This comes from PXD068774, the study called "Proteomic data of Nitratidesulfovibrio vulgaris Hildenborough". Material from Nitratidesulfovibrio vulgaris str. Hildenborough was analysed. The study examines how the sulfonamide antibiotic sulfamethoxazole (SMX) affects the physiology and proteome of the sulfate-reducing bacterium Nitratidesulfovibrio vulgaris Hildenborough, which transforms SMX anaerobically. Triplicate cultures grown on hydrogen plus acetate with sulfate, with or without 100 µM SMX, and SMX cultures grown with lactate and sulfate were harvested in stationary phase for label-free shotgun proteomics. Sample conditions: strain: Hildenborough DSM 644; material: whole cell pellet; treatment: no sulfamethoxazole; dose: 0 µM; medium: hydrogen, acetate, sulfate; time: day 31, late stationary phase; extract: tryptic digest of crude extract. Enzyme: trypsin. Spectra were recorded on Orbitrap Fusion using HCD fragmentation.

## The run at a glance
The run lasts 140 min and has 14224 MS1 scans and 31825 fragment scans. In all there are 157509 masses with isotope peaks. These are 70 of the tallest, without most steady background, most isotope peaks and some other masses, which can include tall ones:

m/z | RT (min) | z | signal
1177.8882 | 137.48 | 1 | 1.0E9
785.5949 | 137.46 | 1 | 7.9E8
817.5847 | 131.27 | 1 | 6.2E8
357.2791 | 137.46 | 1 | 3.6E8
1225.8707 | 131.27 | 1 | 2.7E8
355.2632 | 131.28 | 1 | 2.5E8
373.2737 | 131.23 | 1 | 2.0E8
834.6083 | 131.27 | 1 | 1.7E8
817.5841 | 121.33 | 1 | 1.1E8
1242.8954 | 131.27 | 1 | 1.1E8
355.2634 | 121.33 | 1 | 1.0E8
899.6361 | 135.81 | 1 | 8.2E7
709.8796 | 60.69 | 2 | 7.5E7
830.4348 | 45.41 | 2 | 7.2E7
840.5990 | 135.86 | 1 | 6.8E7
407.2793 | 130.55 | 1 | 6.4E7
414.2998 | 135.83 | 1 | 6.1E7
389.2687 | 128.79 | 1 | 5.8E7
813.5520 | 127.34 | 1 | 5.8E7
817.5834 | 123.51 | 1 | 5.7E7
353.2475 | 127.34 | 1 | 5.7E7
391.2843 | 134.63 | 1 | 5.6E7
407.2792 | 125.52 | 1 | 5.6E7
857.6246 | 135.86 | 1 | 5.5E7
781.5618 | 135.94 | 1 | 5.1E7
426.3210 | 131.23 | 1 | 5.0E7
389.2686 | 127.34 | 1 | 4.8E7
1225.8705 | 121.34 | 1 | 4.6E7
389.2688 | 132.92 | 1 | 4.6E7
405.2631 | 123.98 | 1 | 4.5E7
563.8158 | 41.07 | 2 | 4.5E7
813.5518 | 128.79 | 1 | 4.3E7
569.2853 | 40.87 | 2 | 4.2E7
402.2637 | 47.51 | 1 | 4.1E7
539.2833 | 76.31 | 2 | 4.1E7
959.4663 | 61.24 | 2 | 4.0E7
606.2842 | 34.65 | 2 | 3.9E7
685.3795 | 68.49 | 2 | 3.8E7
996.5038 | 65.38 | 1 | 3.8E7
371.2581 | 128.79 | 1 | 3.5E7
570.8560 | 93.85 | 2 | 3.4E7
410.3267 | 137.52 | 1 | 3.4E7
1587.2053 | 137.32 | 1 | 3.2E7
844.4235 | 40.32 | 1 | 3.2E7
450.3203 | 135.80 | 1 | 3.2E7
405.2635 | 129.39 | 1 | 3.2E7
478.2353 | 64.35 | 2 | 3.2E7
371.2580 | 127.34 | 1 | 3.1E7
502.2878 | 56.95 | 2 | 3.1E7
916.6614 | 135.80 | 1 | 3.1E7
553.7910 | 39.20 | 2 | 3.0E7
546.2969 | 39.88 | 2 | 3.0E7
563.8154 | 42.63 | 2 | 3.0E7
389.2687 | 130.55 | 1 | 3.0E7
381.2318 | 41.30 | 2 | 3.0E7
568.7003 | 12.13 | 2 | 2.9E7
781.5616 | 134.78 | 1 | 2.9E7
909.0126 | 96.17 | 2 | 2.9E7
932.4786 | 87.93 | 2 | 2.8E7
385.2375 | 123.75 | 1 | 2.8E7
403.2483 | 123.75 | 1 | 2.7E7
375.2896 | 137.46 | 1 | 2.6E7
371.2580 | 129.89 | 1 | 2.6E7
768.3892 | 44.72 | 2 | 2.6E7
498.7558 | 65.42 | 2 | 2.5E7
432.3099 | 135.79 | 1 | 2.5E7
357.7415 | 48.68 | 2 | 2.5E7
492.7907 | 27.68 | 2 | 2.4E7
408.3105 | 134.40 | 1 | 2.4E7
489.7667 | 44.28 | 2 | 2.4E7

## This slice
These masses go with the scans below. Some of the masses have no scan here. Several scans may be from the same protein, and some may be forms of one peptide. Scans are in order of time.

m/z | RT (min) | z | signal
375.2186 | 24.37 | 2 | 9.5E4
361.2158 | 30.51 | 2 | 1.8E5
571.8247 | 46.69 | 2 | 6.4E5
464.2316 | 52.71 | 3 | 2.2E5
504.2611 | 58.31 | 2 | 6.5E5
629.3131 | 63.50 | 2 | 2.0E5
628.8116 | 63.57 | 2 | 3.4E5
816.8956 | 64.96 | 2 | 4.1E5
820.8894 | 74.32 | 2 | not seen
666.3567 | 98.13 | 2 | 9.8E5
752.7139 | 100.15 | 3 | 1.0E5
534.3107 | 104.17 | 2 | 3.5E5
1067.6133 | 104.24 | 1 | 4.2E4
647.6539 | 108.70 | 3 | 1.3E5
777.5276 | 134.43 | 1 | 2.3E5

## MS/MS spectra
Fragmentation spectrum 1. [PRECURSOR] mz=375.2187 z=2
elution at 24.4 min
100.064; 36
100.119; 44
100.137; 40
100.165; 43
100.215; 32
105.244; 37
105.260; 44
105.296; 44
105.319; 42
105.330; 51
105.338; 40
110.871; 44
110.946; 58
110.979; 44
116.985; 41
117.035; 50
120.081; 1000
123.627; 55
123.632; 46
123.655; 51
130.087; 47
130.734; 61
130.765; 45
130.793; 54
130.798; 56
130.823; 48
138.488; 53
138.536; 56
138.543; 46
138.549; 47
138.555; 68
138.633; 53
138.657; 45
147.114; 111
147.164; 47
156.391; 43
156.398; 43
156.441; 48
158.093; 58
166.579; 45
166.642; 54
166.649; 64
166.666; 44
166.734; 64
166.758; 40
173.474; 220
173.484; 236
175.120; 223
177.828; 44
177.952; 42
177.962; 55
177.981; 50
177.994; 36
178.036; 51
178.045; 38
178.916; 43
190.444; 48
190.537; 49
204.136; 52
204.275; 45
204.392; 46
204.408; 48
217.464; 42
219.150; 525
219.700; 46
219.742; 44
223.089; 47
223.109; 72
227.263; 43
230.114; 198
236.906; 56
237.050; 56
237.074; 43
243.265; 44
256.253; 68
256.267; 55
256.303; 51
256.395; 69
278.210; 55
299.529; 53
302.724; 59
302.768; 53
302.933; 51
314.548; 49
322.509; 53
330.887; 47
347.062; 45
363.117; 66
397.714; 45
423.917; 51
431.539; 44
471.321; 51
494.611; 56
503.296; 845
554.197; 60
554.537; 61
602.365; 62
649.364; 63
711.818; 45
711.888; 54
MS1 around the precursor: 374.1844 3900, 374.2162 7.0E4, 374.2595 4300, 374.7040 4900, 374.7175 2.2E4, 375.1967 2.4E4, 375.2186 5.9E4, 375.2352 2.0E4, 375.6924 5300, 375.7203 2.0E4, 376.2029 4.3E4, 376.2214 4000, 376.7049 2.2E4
Fragment ions: none made
Proposed peptide: no reliable match

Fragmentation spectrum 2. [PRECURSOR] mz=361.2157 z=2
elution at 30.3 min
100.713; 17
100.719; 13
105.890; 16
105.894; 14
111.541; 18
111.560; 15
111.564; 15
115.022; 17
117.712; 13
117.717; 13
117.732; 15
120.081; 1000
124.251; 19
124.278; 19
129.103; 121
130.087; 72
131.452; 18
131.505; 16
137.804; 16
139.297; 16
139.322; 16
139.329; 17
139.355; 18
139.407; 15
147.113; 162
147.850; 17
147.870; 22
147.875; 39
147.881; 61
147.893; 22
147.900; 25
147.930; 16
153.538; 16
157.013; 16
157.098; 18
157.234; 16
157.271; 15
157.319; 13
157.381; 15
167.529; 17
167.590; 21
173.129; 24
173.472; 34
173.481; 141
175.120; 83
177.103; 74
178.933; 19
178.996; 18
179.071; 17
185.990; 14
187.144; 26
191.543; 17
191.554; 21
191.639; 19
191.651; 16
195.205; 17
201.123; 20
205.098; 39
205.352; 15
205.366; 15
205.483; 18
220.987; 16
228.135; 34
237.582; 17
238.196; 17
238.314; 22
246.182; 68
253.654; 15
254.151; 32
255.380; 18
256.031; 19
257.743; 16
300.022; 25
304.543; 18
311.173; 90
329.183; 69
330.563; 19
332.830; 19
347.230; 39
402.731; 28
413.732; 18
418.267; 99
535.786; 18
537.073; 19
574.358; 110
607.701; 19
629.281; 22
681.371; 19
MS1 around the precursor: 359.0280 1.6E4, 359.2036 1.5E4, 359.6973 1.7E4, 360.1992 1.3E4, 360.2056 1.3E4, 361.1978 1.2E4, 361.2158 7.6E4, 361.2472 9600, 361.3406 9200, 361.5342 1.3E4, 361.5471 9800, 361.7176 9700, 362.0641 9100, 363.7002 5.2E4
Fragment ions:
120.081,imm(F)
129.103,y1-H2O
130.087,y1-NH3
147.113,y1
157.098,internal GV
177.103,a2
201.123,y4-NH3++
205.098,b2
228.135,internal GVA
246.182,y2
329.183,internal GVAT
347.230,y3
418.267,y4
574.358,y6
Proposed peptide: FGVATVK
Assignment confidence: almost certain
Could also be: n/a
Source protein: HTH OST-type domain-containing protein (DVU_0091, Q72FX2)

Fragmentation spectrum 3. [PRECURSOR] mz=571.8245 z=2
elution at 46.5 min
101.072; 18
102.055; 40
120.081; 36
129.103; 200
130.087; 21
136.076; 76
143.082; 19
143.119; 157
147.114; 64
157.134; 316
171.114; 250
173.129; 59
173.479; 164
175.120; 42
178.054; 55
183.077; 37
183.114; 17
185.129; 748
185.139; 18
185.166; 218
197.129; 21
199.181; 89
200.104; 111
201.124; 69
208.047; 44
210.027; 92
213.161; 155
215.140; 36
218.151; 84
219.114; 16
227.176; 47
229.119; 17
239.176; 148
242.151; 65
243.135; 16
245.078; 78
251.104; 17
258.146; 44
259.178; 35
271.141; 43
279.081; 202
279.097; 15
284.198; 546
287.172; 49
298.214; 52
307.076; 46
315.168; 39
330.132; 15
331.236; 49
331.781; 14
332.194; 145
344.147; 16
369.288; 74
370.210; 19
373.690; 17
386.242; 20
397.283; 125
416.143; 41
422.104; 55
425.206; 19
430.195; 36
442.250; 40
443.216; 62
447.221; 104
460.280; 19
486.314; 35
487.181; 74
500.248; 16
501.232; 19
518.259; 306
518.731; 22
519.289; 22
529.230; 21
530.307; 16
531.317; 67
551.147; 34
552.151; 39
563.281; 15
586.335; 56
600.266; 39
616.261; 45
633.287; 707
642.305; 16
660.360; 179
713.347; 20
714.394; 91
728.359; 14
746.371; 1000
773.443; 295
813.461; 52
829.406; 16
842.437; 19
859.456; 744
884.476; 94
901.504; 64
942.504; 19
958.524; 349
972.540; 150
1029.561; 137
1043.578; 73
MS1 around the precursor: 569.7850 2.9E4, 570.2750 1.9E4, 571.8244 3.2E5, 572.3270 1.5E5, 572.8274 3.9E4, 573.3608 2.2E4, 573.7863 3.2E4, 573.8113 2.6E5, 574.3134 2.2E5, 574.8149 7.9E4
Fragment ions:
129.103,y1-H2O
130.087,y1-NH3
143.119,internal AV-CO
147.114,y1
157.134,a2
171.114,internal AV
185.129,b2
185.166,internal VL-CO
199.181,internal LI-CO
201.124,y2-NH3
213.161,internal VL
218.151,y2
227.176,internal LI
229.119,internal ID
284.198,b3
315.168,y3-NH3
332.194,y3
369.288,a4
373.690,y7++
397.283,b4
416.143,internal DADN
430.195,y4-NH3
447.221,y4
500.248,y5-H2O
501.232,y5-NH3
518.259,y5
616.261,y6-NH3
633.287,y6
728.359,y7-H2O
746.371,y7
842.437,y8-NH3
859.456,y8
958.524,y9
1029.561,y10
Proposed peptide: LAVLIDADNAK
Assignment confidence: almost certain
Could also be: n/a
Source protein: HTH OST-type domain-containing protein (DVU_0091, Q72FX2)

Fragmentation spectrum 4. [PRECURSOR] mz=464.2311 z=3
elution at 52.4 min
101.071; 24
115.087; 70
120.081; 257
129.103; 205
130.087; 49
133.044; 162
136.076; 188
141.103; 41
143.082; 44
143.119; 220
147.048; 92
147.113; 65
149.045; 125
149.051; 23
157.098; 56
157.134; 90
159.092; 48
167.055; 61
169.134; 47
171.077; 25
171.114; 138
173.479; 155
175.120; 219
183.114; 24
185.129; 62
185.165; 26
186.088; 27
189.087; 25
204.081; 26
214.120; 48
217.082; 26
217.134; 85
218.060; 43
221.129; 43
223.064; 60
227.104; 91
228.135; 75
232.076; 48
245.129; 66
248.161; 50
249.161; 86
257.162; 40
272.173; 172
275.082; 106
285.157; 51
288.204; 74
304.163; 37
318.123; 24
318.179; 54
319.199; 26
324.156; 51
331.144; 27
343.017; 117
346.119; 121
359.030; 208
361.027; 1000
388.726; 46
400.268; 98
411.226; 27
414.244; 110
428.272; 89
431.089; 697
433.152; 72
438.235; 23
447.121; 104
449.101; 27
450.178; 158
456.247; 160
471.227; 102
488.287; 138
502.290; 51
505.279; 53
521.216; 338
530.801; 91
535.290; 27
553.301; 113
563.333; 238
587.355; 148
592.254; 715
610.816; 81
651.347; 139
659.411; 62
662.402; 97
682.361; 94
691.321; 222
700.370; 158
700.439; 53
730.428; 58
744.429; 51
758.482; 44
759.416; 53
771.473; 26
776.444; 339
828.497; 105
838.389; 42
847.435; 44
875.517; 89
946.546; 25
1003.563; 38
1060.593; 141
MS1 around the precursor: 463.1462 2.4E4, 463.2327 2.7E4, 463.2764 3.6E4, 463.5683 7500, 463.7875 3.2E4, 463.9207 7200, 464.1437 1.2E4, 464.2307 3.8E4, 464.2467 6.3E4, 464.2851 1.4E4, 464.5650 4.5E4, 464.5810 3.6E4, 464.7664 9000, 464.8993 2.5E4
Fragment ions:
120.081,imm(F)
133.044,imm(C(cam))
175.120,y1
217.082,y3-NH3++
324.156,internal PEP
433.152,y3-NH3
438.235,b4-H2O
450.178,y3
456.247,b4
471.227,internal PEPF
521.216,y4
535.290,b5-H2O
553.301,b5
592.254,y5
682.361,b6-H2O
691.321,y6
700.370,b6
838.389,y7
Proposed peptide: KTPEPFVAAC[Carbamidomethyl]DR
Assignment confidence: almost certain
Could also be: n/a
Source protein: HTH OST-type domain-containing protein (DVU_0091, Q72FX2)

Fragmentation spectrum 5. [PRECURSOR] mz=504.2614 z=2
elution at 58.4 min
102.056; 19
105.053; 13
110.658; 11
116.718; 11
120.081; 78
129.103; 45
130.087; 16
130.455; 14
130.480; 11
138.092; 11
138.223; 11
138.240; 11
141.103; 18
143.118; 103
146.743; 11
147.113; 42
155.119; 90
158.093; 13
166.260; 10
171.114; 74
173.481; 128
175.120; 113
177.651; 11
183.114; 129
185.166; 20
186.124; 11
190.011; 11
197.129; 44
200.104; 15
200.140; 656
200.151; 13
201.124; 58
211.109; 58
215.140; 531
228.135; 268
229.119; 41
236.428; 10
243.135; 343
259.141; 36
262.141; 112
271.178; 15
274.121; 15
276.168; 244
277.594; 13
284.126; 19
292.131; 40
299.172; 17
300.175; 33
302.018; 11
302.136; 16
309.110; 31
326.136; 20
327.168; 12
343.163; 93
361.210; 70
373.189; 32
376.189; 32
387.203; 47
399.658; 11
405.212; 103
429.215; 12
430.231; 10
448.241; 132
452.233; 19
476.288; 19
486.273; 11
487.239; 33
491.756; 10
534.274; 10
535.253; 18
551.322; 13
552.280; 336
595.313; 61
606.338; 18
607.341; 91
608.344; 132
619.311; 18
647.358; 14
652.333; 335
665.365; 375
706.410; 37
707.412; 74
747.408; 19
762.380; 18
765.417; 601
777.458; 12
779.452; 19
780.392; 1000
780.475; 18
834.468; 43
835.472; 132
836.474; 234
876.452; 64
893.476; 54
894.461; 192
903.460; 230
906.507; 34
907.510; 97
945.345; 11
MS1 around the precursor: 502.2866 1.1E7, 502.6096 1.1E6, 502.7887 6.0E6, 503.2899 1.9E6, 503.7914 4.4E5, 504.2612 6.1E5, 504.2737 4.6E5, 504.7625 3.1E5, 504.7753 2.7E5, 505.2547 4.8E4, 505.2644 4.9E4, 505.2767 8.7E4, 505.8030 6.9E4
Fragment ions:
102.056,imm(E)
120.081,imm(F)
158.093,y1-NH3
175.120,y1
200.140,a2
201.124,internal LD-CO
211.109,b2-NH3
228.135,b2
229.119,internal LD
259.141,y2-NH3
276.168,y2
326.136,b3-NH3
343.163,b3
376.189,internal DIF
387.203,y3-H2O
405.212,y3
534.274,y4-H2O
535.253,y4-NH3
552.280,y4
647.358,y5-H2O
665.365,y5
762.380,y6-H2O
780.392,y6
876.452,y7-NH3
893.476,y7
Proposed peptide: NLDIFETR
Assignment confidence: almost certain
Could also be: n/a
Source protein: HTH OST-type domain-containing protein (DVU_0091, Q72FX2)

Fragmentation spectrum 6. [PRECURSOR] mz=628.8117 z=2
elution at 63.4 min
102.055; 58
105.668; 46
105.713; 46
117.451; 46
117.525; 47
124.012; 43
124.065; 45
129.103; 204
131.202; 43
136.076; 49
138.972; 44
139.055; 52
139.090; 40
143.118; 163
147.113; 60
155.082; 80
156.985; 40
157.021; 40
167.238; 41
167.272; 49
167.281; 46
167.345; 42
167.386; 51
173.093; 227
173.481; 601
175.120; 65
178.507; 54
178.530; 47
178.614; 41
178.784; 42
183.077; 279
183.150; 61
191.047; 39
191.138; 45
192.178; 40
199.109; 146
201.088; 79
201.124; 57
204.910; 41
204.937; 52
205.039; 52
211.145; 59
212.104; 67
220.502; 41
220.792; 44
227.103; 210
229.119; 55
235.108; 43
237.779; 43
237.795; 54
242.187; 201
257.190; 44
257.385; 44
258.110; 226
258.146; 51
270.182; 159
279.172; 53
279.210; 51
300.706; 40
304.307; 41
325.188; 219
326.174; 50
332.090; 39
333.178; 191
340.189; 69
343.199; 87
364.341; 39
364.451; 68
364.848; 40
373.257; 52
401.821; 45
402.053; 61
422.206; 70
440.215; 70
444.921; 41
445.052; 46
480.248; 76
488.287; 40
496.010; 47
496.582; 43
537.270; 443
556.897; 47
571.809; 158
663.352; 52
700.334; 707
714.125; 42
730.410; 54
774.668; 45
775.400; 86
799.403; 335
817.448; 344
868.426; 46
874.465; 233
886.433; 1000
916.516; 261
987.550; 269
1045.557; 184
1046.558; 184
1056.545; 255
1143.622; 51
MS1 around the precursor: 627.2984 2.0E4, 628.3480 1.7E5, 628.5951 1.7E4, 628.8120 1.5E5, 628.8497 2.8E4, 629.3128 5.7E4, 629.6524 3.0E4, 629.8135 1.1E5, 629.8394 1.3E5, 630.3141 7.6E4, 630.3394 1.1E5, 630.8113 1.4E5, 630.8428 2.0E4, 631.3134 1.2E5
Fragment ions:
102.055,a1
129.103,y1-H2O
136.076,imm(Y)
147.113,y1
173.093,a2
183.077,b2-H2O
201.088,b2
258.110,b3
258.146,y2-H2O
333.178,y3
440.215,b5-H2O
480.248,y4
537.270,y5
700.334,y6
799.403,y7
868.426,y8-H2O
886.433,y8
1056.545,y10
Proposed peptide: EAGLSVYGFGEK
Assignment confidence: almost certain
Could also be: n/a
Source protein: HTH OST-type domain-containing protein (DVU_0091, Q72FX2)

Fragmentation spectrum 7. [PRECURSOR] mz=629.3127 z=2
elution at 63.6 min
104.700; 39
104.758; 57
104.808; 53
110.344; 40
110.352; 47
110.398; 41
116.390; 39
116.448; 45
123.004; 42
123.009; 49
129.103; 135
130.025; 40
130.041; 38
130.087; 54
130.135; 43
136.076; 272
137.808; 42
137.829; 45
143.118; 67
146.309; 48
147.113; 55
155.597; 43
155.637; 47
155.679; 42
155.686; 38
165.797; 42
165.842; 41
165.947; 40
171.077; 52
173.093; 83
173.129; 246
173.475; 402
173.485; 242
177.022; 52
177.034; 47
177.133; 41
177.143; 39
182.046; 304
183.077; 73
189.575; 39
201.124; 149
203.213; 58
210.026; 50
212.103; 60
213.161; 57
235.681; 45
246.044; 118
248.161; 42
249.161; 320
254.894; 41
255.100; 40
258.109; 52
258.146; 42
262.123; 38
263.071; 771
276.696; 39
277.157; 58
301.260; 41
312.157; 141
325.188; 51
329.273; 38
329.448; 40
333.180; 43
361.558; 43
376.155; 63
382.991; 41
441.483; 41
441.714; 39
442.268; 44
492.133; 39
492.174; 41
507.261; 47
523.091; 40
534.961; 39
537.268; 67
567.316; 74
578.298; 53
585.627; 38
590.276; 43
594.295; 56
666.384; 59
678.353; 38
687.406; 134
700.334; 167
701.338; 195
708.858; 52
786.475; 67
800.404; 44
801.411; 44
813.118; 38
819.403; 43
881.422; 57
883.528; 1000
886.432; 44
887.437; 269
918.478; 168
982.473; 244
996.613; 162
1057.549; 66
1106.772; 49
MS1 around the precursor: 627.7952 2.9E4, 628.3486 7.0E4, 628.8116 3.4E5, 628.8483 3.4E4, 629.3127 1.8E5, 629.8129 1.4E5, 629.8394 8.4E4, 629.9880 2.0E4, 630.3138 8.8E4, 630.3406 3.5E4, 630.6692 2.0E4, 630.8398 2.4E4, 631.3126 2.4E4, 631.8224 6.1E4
Fragment ions:
129.103,y1-H2O
130.087,y1-NH3
136.076,imm(Y)
147.113,y1
173.093,a2
183.077,b2-H2O
258.109,b3
258.146,y2-H2O
333.180,y3
537.268,y5
700.334,y6
701.338,y6 isotope
886.432,y8
887.437,y8 isotope
Proposed peptide: EAGLSVYGFGEK selected as M+1
Assignment confidence: highly likely
Could also be: n/a
Source protein: HTH OST-type domain-containing protein (DVU_0091, Q72FX2)

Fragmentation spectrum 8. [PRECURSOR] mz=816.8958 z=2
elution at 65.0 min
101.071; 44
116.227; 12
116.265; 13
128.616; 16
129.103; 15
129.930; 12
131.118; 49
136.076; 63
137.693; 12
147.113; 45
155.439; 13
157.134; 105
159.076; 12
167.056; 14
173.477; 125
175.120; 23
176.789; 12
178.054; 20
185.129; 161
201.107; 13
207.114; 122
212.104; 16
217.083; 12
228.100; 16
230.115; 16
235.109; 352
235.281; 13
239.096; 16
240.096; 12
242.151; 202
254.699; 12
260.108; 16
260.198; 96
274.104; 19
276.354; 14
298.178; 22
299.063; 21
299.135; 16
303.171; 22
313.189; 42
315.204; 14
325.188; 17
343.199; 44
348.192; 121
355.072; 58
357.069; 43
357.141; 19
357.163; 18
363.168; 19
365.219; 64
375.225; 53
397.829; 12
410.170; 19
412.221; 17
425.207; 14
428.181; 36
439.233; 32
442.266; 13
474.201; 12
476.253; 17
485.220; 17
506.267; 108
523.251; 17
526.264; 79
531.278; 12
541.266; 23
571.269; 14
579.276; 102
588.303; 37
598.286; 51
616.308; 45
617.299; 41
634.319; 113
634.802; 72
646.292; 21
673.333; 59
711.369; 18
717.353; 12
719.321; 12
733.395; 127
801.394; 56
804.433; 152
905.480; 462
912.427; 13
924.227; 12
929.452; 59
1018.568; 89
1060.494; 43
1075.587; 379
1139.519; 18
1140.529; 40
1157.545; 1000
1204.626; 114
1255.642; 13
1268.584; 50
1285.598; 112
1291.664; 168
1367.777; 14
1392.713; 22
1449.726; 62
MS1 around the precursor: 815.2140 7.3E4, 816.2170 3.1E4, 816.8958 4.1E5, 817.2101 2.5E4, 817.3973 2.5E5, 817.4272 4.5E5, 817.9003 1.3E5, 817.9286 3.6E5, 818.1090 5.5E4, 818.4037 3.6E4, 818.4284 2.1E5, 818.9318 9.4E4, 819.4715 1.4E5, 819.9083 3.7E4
Fragment ions:
101.071,imm(Q)
136.076,imm(Y)
175.120,y1
207.114,a2
235.109,b2
313.189,internal AIQ
348.192,b3
357.163,internal QPM
363.168,internal QFS
439.233,y3
476.253,b4
485.220,internal QPMQ
526.264,y4
579.276,y9++
673.333,y5
719.321,internal PMQQFS
801.394,y6
912.427,y7-NH3
929.452,y7
1060.494,y8
1140.529,y9-NH3
1157.545,y9
1268.584,y10-NH3
1285.598,y10
Proposed peptide: YAIQPMQQFSYTR
Assignment confidence: almost certain
Could also be: n/a
Source protein: HTH OST-type domain-containing protein (DVU_0091, Q72FX2)
Further peaks fit a co-eluting peptide: IAGTSEGITAVQMDIK (2+, m/z 817.43): y1 147.113, b2 185.129, b3 242.151, y2 260.198, b4 343.199, y3 375.225, y4 506.267, y6 733.395, y7 804.433, y8 905.480, y9 1018.568, y10 1075.587, y11 1204.626, y12 1291.664, y13 1392.713, y14 1449.726

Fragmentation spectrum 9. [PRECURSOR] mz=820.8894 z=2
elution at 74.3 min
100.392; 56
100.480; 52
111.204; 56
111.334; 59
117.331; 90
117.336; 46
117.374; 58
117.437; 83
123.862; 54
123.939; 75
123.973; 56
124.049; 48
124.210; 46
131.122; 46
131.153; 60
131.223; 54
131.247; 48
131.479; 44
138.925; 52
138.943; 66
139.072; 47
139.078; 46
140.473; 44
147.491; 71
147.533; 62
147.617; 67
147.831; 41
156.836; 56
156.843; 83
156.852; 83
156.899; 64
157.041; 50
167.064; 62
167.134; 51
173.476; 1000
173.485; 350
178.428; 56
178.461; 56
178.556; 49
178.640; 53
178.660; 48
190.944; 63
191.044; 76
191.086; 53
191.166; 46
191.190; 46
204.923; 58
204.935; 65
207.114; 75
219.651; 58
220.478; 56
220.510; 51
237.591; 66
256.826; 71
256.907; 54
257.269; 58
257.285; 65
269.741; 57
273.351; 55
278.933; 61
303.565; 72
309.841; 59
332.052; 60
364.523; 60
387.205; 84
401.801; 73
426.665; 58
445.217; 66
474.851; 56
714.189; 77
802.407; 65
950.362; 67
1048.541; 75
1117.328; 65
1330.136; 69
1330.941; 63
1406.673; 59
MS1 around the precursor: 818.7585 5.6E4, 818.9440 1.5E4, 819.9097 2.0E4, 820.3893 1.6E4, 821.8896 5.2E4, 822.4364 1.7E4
Fragment ions:
207.114,a2
1048.541,y9
1406.673,y12
Proposed peptide: AYGDWTTTNLQGWK
Assignment confidence: about even
Could also be: n/a
Source protein: HTH OST-type domain-containing protein (DVU_0091, Q72FX2), if the peptide is right

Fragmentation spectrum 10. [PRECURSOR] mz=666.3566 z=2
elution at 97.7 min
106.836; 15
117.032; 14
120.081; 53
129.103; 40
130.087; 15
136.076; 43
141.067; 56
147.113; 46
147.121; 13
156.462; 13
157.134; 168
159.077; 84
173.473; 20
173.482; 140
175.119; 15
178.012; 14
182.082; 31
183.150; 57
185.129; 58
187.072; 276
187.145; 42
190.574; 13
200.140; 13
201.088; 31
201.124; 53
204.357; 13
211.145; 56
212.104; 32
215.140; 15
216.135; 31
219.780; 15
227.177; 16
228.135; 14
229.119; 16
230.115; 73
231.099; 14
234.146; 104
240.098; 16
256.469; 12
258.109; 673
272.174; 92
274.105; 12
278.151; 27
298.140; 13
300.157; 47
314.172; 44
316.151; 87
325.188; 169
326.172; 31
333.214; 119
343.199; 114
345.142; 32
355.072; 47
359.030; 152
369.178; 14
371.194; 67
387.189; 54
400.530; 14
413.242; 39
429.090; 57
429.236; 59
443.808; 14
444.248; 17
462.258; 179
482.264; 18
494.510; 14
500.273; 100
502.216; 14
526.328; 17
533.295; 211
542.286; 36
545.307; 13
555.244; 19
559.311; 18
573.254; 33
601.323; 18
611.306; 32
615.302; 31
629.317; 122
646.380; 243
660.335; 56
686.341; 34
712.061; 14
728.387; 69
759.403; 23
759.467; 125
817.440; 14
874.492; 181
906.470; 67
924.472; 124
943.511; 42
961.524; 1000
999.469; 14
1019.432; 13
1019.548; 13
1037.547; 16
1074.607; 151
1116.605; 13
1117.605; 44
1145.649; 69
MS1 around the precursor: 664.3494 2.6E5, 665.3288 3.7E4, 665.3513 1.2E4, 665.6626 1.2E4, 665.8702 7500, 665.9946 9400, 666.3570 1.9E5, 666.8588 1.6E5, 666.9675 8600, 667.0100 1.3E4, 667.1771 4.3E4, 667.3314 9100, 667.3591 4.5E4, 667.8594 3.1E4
Fragment ions:
129.103,y1-H2O
130.087,y1-NH3
147.113,y1
157.134,internal AI-CO
159.077,a2
185.129,internal AI
187.072,b2
201.088,internal AE
201.124,internal IS
216.135,y2-H2O
227.177,internal LL
229.119,internal DL
230.115,a3
234.146,y2
240.098,b3-H2O
258.109,b3
298.140,internal ISD-H2O
300.157,internal DAI
314.172,internal LAE
316.151,internal ISD
333.214,y3
343.199,a4
371.194,b4
387.189,internal DAIS
413.242,internal DLLA
429.236,y8-NH3++
444.248,y4-H2O
462.258,y4
533.295,y5
555.244,b6-H2O
573.254,b6
646.380,y6
686.341,b7
759.467,y7
874.492,y8
943.511,y9-H2O
961.524,y9
1074.607,y10
1145.649,y11
Proposed peptide: ADAISDLLAEVSK
Assignment confidence: almost certain
Could also be: n/a
Source protein: HTH OST-type domain-containing protein (DVU_0091, Q72FX2)

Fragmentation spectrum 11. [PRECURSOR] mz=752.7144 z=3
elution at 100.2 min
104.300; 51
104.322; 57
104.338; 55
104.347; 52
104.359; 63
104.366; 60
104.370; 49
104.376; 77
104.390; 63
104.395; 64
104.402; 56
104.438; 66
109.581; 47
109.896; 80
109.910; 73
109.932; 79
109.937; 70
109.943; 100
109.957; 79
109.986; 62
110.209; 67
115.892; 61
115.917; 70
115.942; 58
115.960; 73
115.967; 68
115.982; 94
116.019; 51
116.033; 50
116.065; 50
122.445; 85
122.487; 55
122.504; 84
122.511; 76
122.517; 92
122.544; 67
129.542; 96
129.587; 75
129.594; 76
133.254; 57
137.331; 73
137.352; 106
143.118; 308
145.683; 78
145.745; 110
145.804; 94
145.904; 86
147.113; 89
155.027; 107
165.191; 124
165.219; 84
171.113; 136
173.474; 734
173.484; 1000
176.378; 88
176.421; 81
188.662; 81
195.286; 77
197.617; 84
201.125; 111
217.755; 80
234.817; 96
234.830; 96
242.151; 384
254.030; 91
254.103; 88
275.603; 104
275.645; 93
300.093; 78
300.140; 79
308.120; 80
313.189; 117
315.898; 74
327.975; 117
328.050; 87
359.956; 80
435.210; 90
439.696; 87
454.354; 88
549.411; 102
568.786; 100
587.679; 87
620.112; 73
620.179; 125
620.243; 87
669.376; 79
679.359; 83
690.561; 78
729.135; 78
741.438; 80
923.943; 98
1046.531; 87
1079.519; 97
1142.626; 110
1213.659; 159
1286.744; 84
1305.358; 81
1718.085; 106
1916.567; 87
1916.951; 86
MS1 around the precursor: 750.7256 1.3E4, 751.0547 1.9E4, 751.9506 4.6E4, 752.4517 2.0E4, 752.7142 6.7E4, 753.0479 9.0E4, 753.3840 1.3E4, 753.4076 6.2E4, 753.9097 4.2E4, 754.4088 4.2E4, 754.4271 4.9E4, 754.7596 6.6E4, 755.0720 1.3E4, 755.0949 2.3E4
Fragment ions:
143.118,a2
147.113,y1
171.113,b2
242.151,b3
313.189,b4
1142.626,y11
1213.659,y12
Proposed peptide: AVAAVSGEDGWASLSNLGSHISK
Assignment confidence: highly likely
Could also be: n/a
Source protein: HTH OST-type domain-containing protein (DVU_0091, Q72FX2)

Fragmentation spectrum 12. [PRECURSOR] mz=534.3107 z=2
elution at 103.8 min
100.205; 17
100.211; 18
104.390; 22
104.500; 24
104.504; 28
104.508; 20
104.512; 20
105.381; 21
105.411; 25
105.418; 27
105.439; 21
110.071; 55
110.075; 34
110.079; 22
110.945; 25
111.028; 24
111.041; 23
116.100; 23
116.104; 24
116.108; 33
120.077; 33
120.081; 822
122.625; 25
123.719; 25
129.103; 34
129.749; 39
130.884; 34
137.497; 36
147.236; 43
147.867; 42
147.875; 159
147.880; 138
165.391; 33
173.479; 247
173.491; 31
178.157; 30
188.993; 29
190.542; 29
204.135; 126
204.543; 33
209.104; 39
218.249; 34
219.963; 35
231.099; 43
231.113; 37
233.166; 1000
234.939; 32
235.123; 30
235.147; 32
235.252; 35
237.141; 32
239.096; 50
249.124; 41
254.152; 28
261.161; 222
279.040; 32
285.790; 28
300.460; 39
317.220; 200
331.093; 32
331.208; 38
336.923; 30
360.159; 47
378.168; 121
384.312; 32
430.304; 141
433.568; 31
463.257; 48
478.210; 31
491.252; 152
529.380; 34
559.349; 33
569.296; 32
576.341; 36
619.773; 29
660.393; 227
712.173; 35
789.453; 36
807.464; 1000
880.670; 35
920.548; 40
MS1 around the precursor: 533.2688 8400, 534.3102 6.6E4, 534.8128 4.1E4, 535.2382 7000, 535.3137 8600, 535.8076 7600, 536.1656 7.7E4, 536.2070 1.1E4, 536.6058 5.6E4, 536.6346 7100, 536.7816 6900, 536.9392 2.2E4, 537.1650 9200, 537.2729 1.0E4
Fragment ions:
120.081,imm(F)
129.103,y1-H2O
204.135,y2
231.099,internal TE
231.113,internal FT-H2O
233.166,a2
249.124,internal FT
261.161,b2
317.220,y3
360.159,internal FTE-H2O
378.168,internal FTE
430.304,y4
491.252,internal IFTE
559.349,y5
660.393,y6
789.453,y7-H2O
807.464,y7
920.548,y8
Proposed peptide: FIFTEILGK
Assignment confidence: almost certain
Could also be: n/a
Source protein: HTH OST-type domain-containing protein (DVU_0091, Q72FX2)

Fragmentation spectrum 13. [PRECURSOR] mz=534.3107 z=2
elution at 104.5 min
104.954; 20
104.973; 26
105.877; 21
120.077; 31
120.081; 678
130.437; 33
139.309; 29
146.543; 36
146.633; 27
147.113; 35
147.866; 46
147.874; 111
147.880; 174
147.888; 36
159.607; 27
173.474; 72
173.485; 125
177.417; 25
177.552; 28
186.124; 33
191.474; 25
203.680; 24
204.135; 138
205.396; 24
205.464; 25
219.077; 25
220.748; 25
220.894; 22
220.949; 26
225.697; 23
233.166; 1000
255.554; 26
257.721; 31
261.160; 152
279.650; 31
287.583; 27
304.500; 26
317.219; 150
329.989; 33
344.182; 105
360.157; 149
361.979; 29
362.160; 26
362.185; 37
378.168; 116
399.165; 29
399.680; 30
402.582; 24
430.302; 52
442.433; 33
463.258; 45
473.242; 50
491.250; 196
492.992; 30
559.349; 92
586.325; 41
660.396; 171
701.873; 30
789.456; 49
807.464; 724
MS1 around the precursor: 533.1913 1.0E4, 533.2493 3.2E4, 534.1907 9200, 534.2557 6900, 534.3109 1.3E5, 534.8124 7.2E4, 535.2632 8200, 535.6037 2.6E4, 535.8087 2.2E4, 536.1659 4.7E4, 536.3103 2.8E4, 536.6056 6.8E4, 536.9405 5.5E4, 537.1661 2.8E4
The same precursor as scan 12. Shared peaks include scan 12's b2, y2, y3, y4, y5, y6 and y7.
Fragment ions:
120.081,imm(F)
147.113,y1
186.124,y2-H2O
204.135,y2
233.166,a2
261.160,b2
317.219,y3
344.182,internal TEI
360.157,internal FTE-H2O
378.168,internal FTE
430.302,y4
491.250,internal IFTE
559.349,y5
660.396,y6
789.456,y7-H2O
807.464,y7
Proposed peptide: FIFTEILGK
Assignment confidence: almost certain
Could also be: n/a
Source protein: HTH OST-type domain-containing protein (DVU_0091, Q72FX2)

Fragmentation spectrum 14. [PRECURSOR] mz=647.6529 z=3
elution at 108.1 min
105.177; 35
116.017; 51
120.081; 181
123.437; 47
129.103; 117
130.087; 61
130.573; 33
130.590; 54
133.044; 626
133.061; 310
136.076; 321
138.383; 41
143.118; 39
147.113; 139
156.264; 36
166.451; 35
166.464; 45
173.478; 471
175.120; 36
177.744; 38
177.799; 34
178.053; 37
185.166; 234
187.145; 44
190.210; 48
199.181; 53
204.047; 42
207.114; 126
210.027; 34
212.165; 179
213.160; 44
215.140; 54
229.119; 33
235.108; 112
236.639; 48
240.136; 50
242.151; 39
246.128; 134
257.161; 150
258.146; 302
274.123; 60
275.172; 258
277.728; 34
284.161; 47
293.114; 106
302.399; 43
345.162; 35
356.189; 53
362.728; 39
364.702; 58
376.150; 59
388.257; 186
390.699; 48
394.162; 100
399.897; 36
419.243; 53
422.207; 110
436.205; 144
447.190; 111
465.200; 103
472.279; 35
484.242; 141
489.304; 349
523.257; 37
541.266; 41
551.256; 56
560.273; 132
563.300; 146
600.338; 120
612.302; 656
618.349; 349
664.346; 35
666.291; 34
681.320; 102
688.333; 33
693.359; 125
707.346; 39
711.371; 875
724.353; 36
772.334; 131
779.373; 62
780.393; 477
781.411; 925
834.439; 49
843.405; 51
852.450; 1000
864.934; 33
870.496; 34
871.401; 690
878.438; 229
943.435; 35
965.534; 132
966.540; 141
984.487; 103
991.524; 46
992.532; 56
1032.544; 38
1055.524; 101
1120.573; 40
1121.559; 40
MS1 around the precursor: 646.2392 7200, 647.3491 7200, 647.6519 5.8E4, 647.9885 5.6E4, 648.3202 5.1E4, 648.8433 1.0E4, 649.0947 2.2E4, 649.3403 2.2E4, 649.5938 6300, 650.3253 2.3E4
Fragment ions: none made
Proposed peptide: unassigned

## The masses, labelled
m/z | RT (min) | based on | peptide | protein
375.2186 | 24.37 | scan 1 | unknown | -
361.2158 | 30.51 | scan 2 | FGVATVK | HTH OST-type domain-containing protein (Q72FX2)
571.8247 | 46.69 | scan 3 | LAVLIDADNAK | HTH OST-type domain-containing protein (Q72FX2)
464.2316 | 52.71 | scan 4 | KTPEPFVAAC[Carbamidomethyl]DR | HTH OST-type domain-containing protein (Q72FX2)
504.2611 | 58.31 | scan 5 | NLDIFETR | HTH OST-type domain-containing protein (Q72FX2)
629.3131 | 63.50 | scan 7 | EAGLSVYGFGEK selected as M+1 | HTH OST-type domain-containing protein (Q72FX2)
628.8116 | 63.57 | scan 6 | EAGLSVYGFGEK | HTH OST-type domain-containing protein (Q72FX2)
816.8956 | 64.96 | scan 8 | YAIQPMQQFSYTR | HTH OST-type domain-containing protein (Q72FX2)
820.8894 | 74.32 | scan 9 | AYGDWTTTNLQGWK (uncertain) | HTH OST-type domain-containing protein (Q72FX2), if the peptide is right
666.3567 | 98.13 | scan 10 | ADAISDLLAEVSK | HTH OST-type domain-containing protein (Q72FX2)
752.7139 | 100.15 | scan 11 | AVAAVSGEDGWASLSNLGSHISK | HTH OST-type domain-containing protein (Q72FX2)
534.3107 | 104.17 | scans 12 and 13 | FIFTEILGK | HTH OST-type domain-containing protein (Q72FX2)
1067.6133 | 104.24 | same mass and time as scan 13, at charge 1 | FIFTEILGK | HTH OST-type domain-containing protein (Q72FX2)
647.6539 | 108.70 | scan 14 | unknown | -
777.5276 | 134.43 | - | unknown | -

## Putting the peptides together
- Scans 2, 3, 4, 5, 6, 7, 8, 10, 11, 12 and 13: 9 peptides of HTH OST-type domain-containing protein (DVU_0091, Q72FX2). These scans cover residues 3-33, 54-66, 109-141, 170-192 and 213-220 of its 240 residues. Scan 9 may belong here too.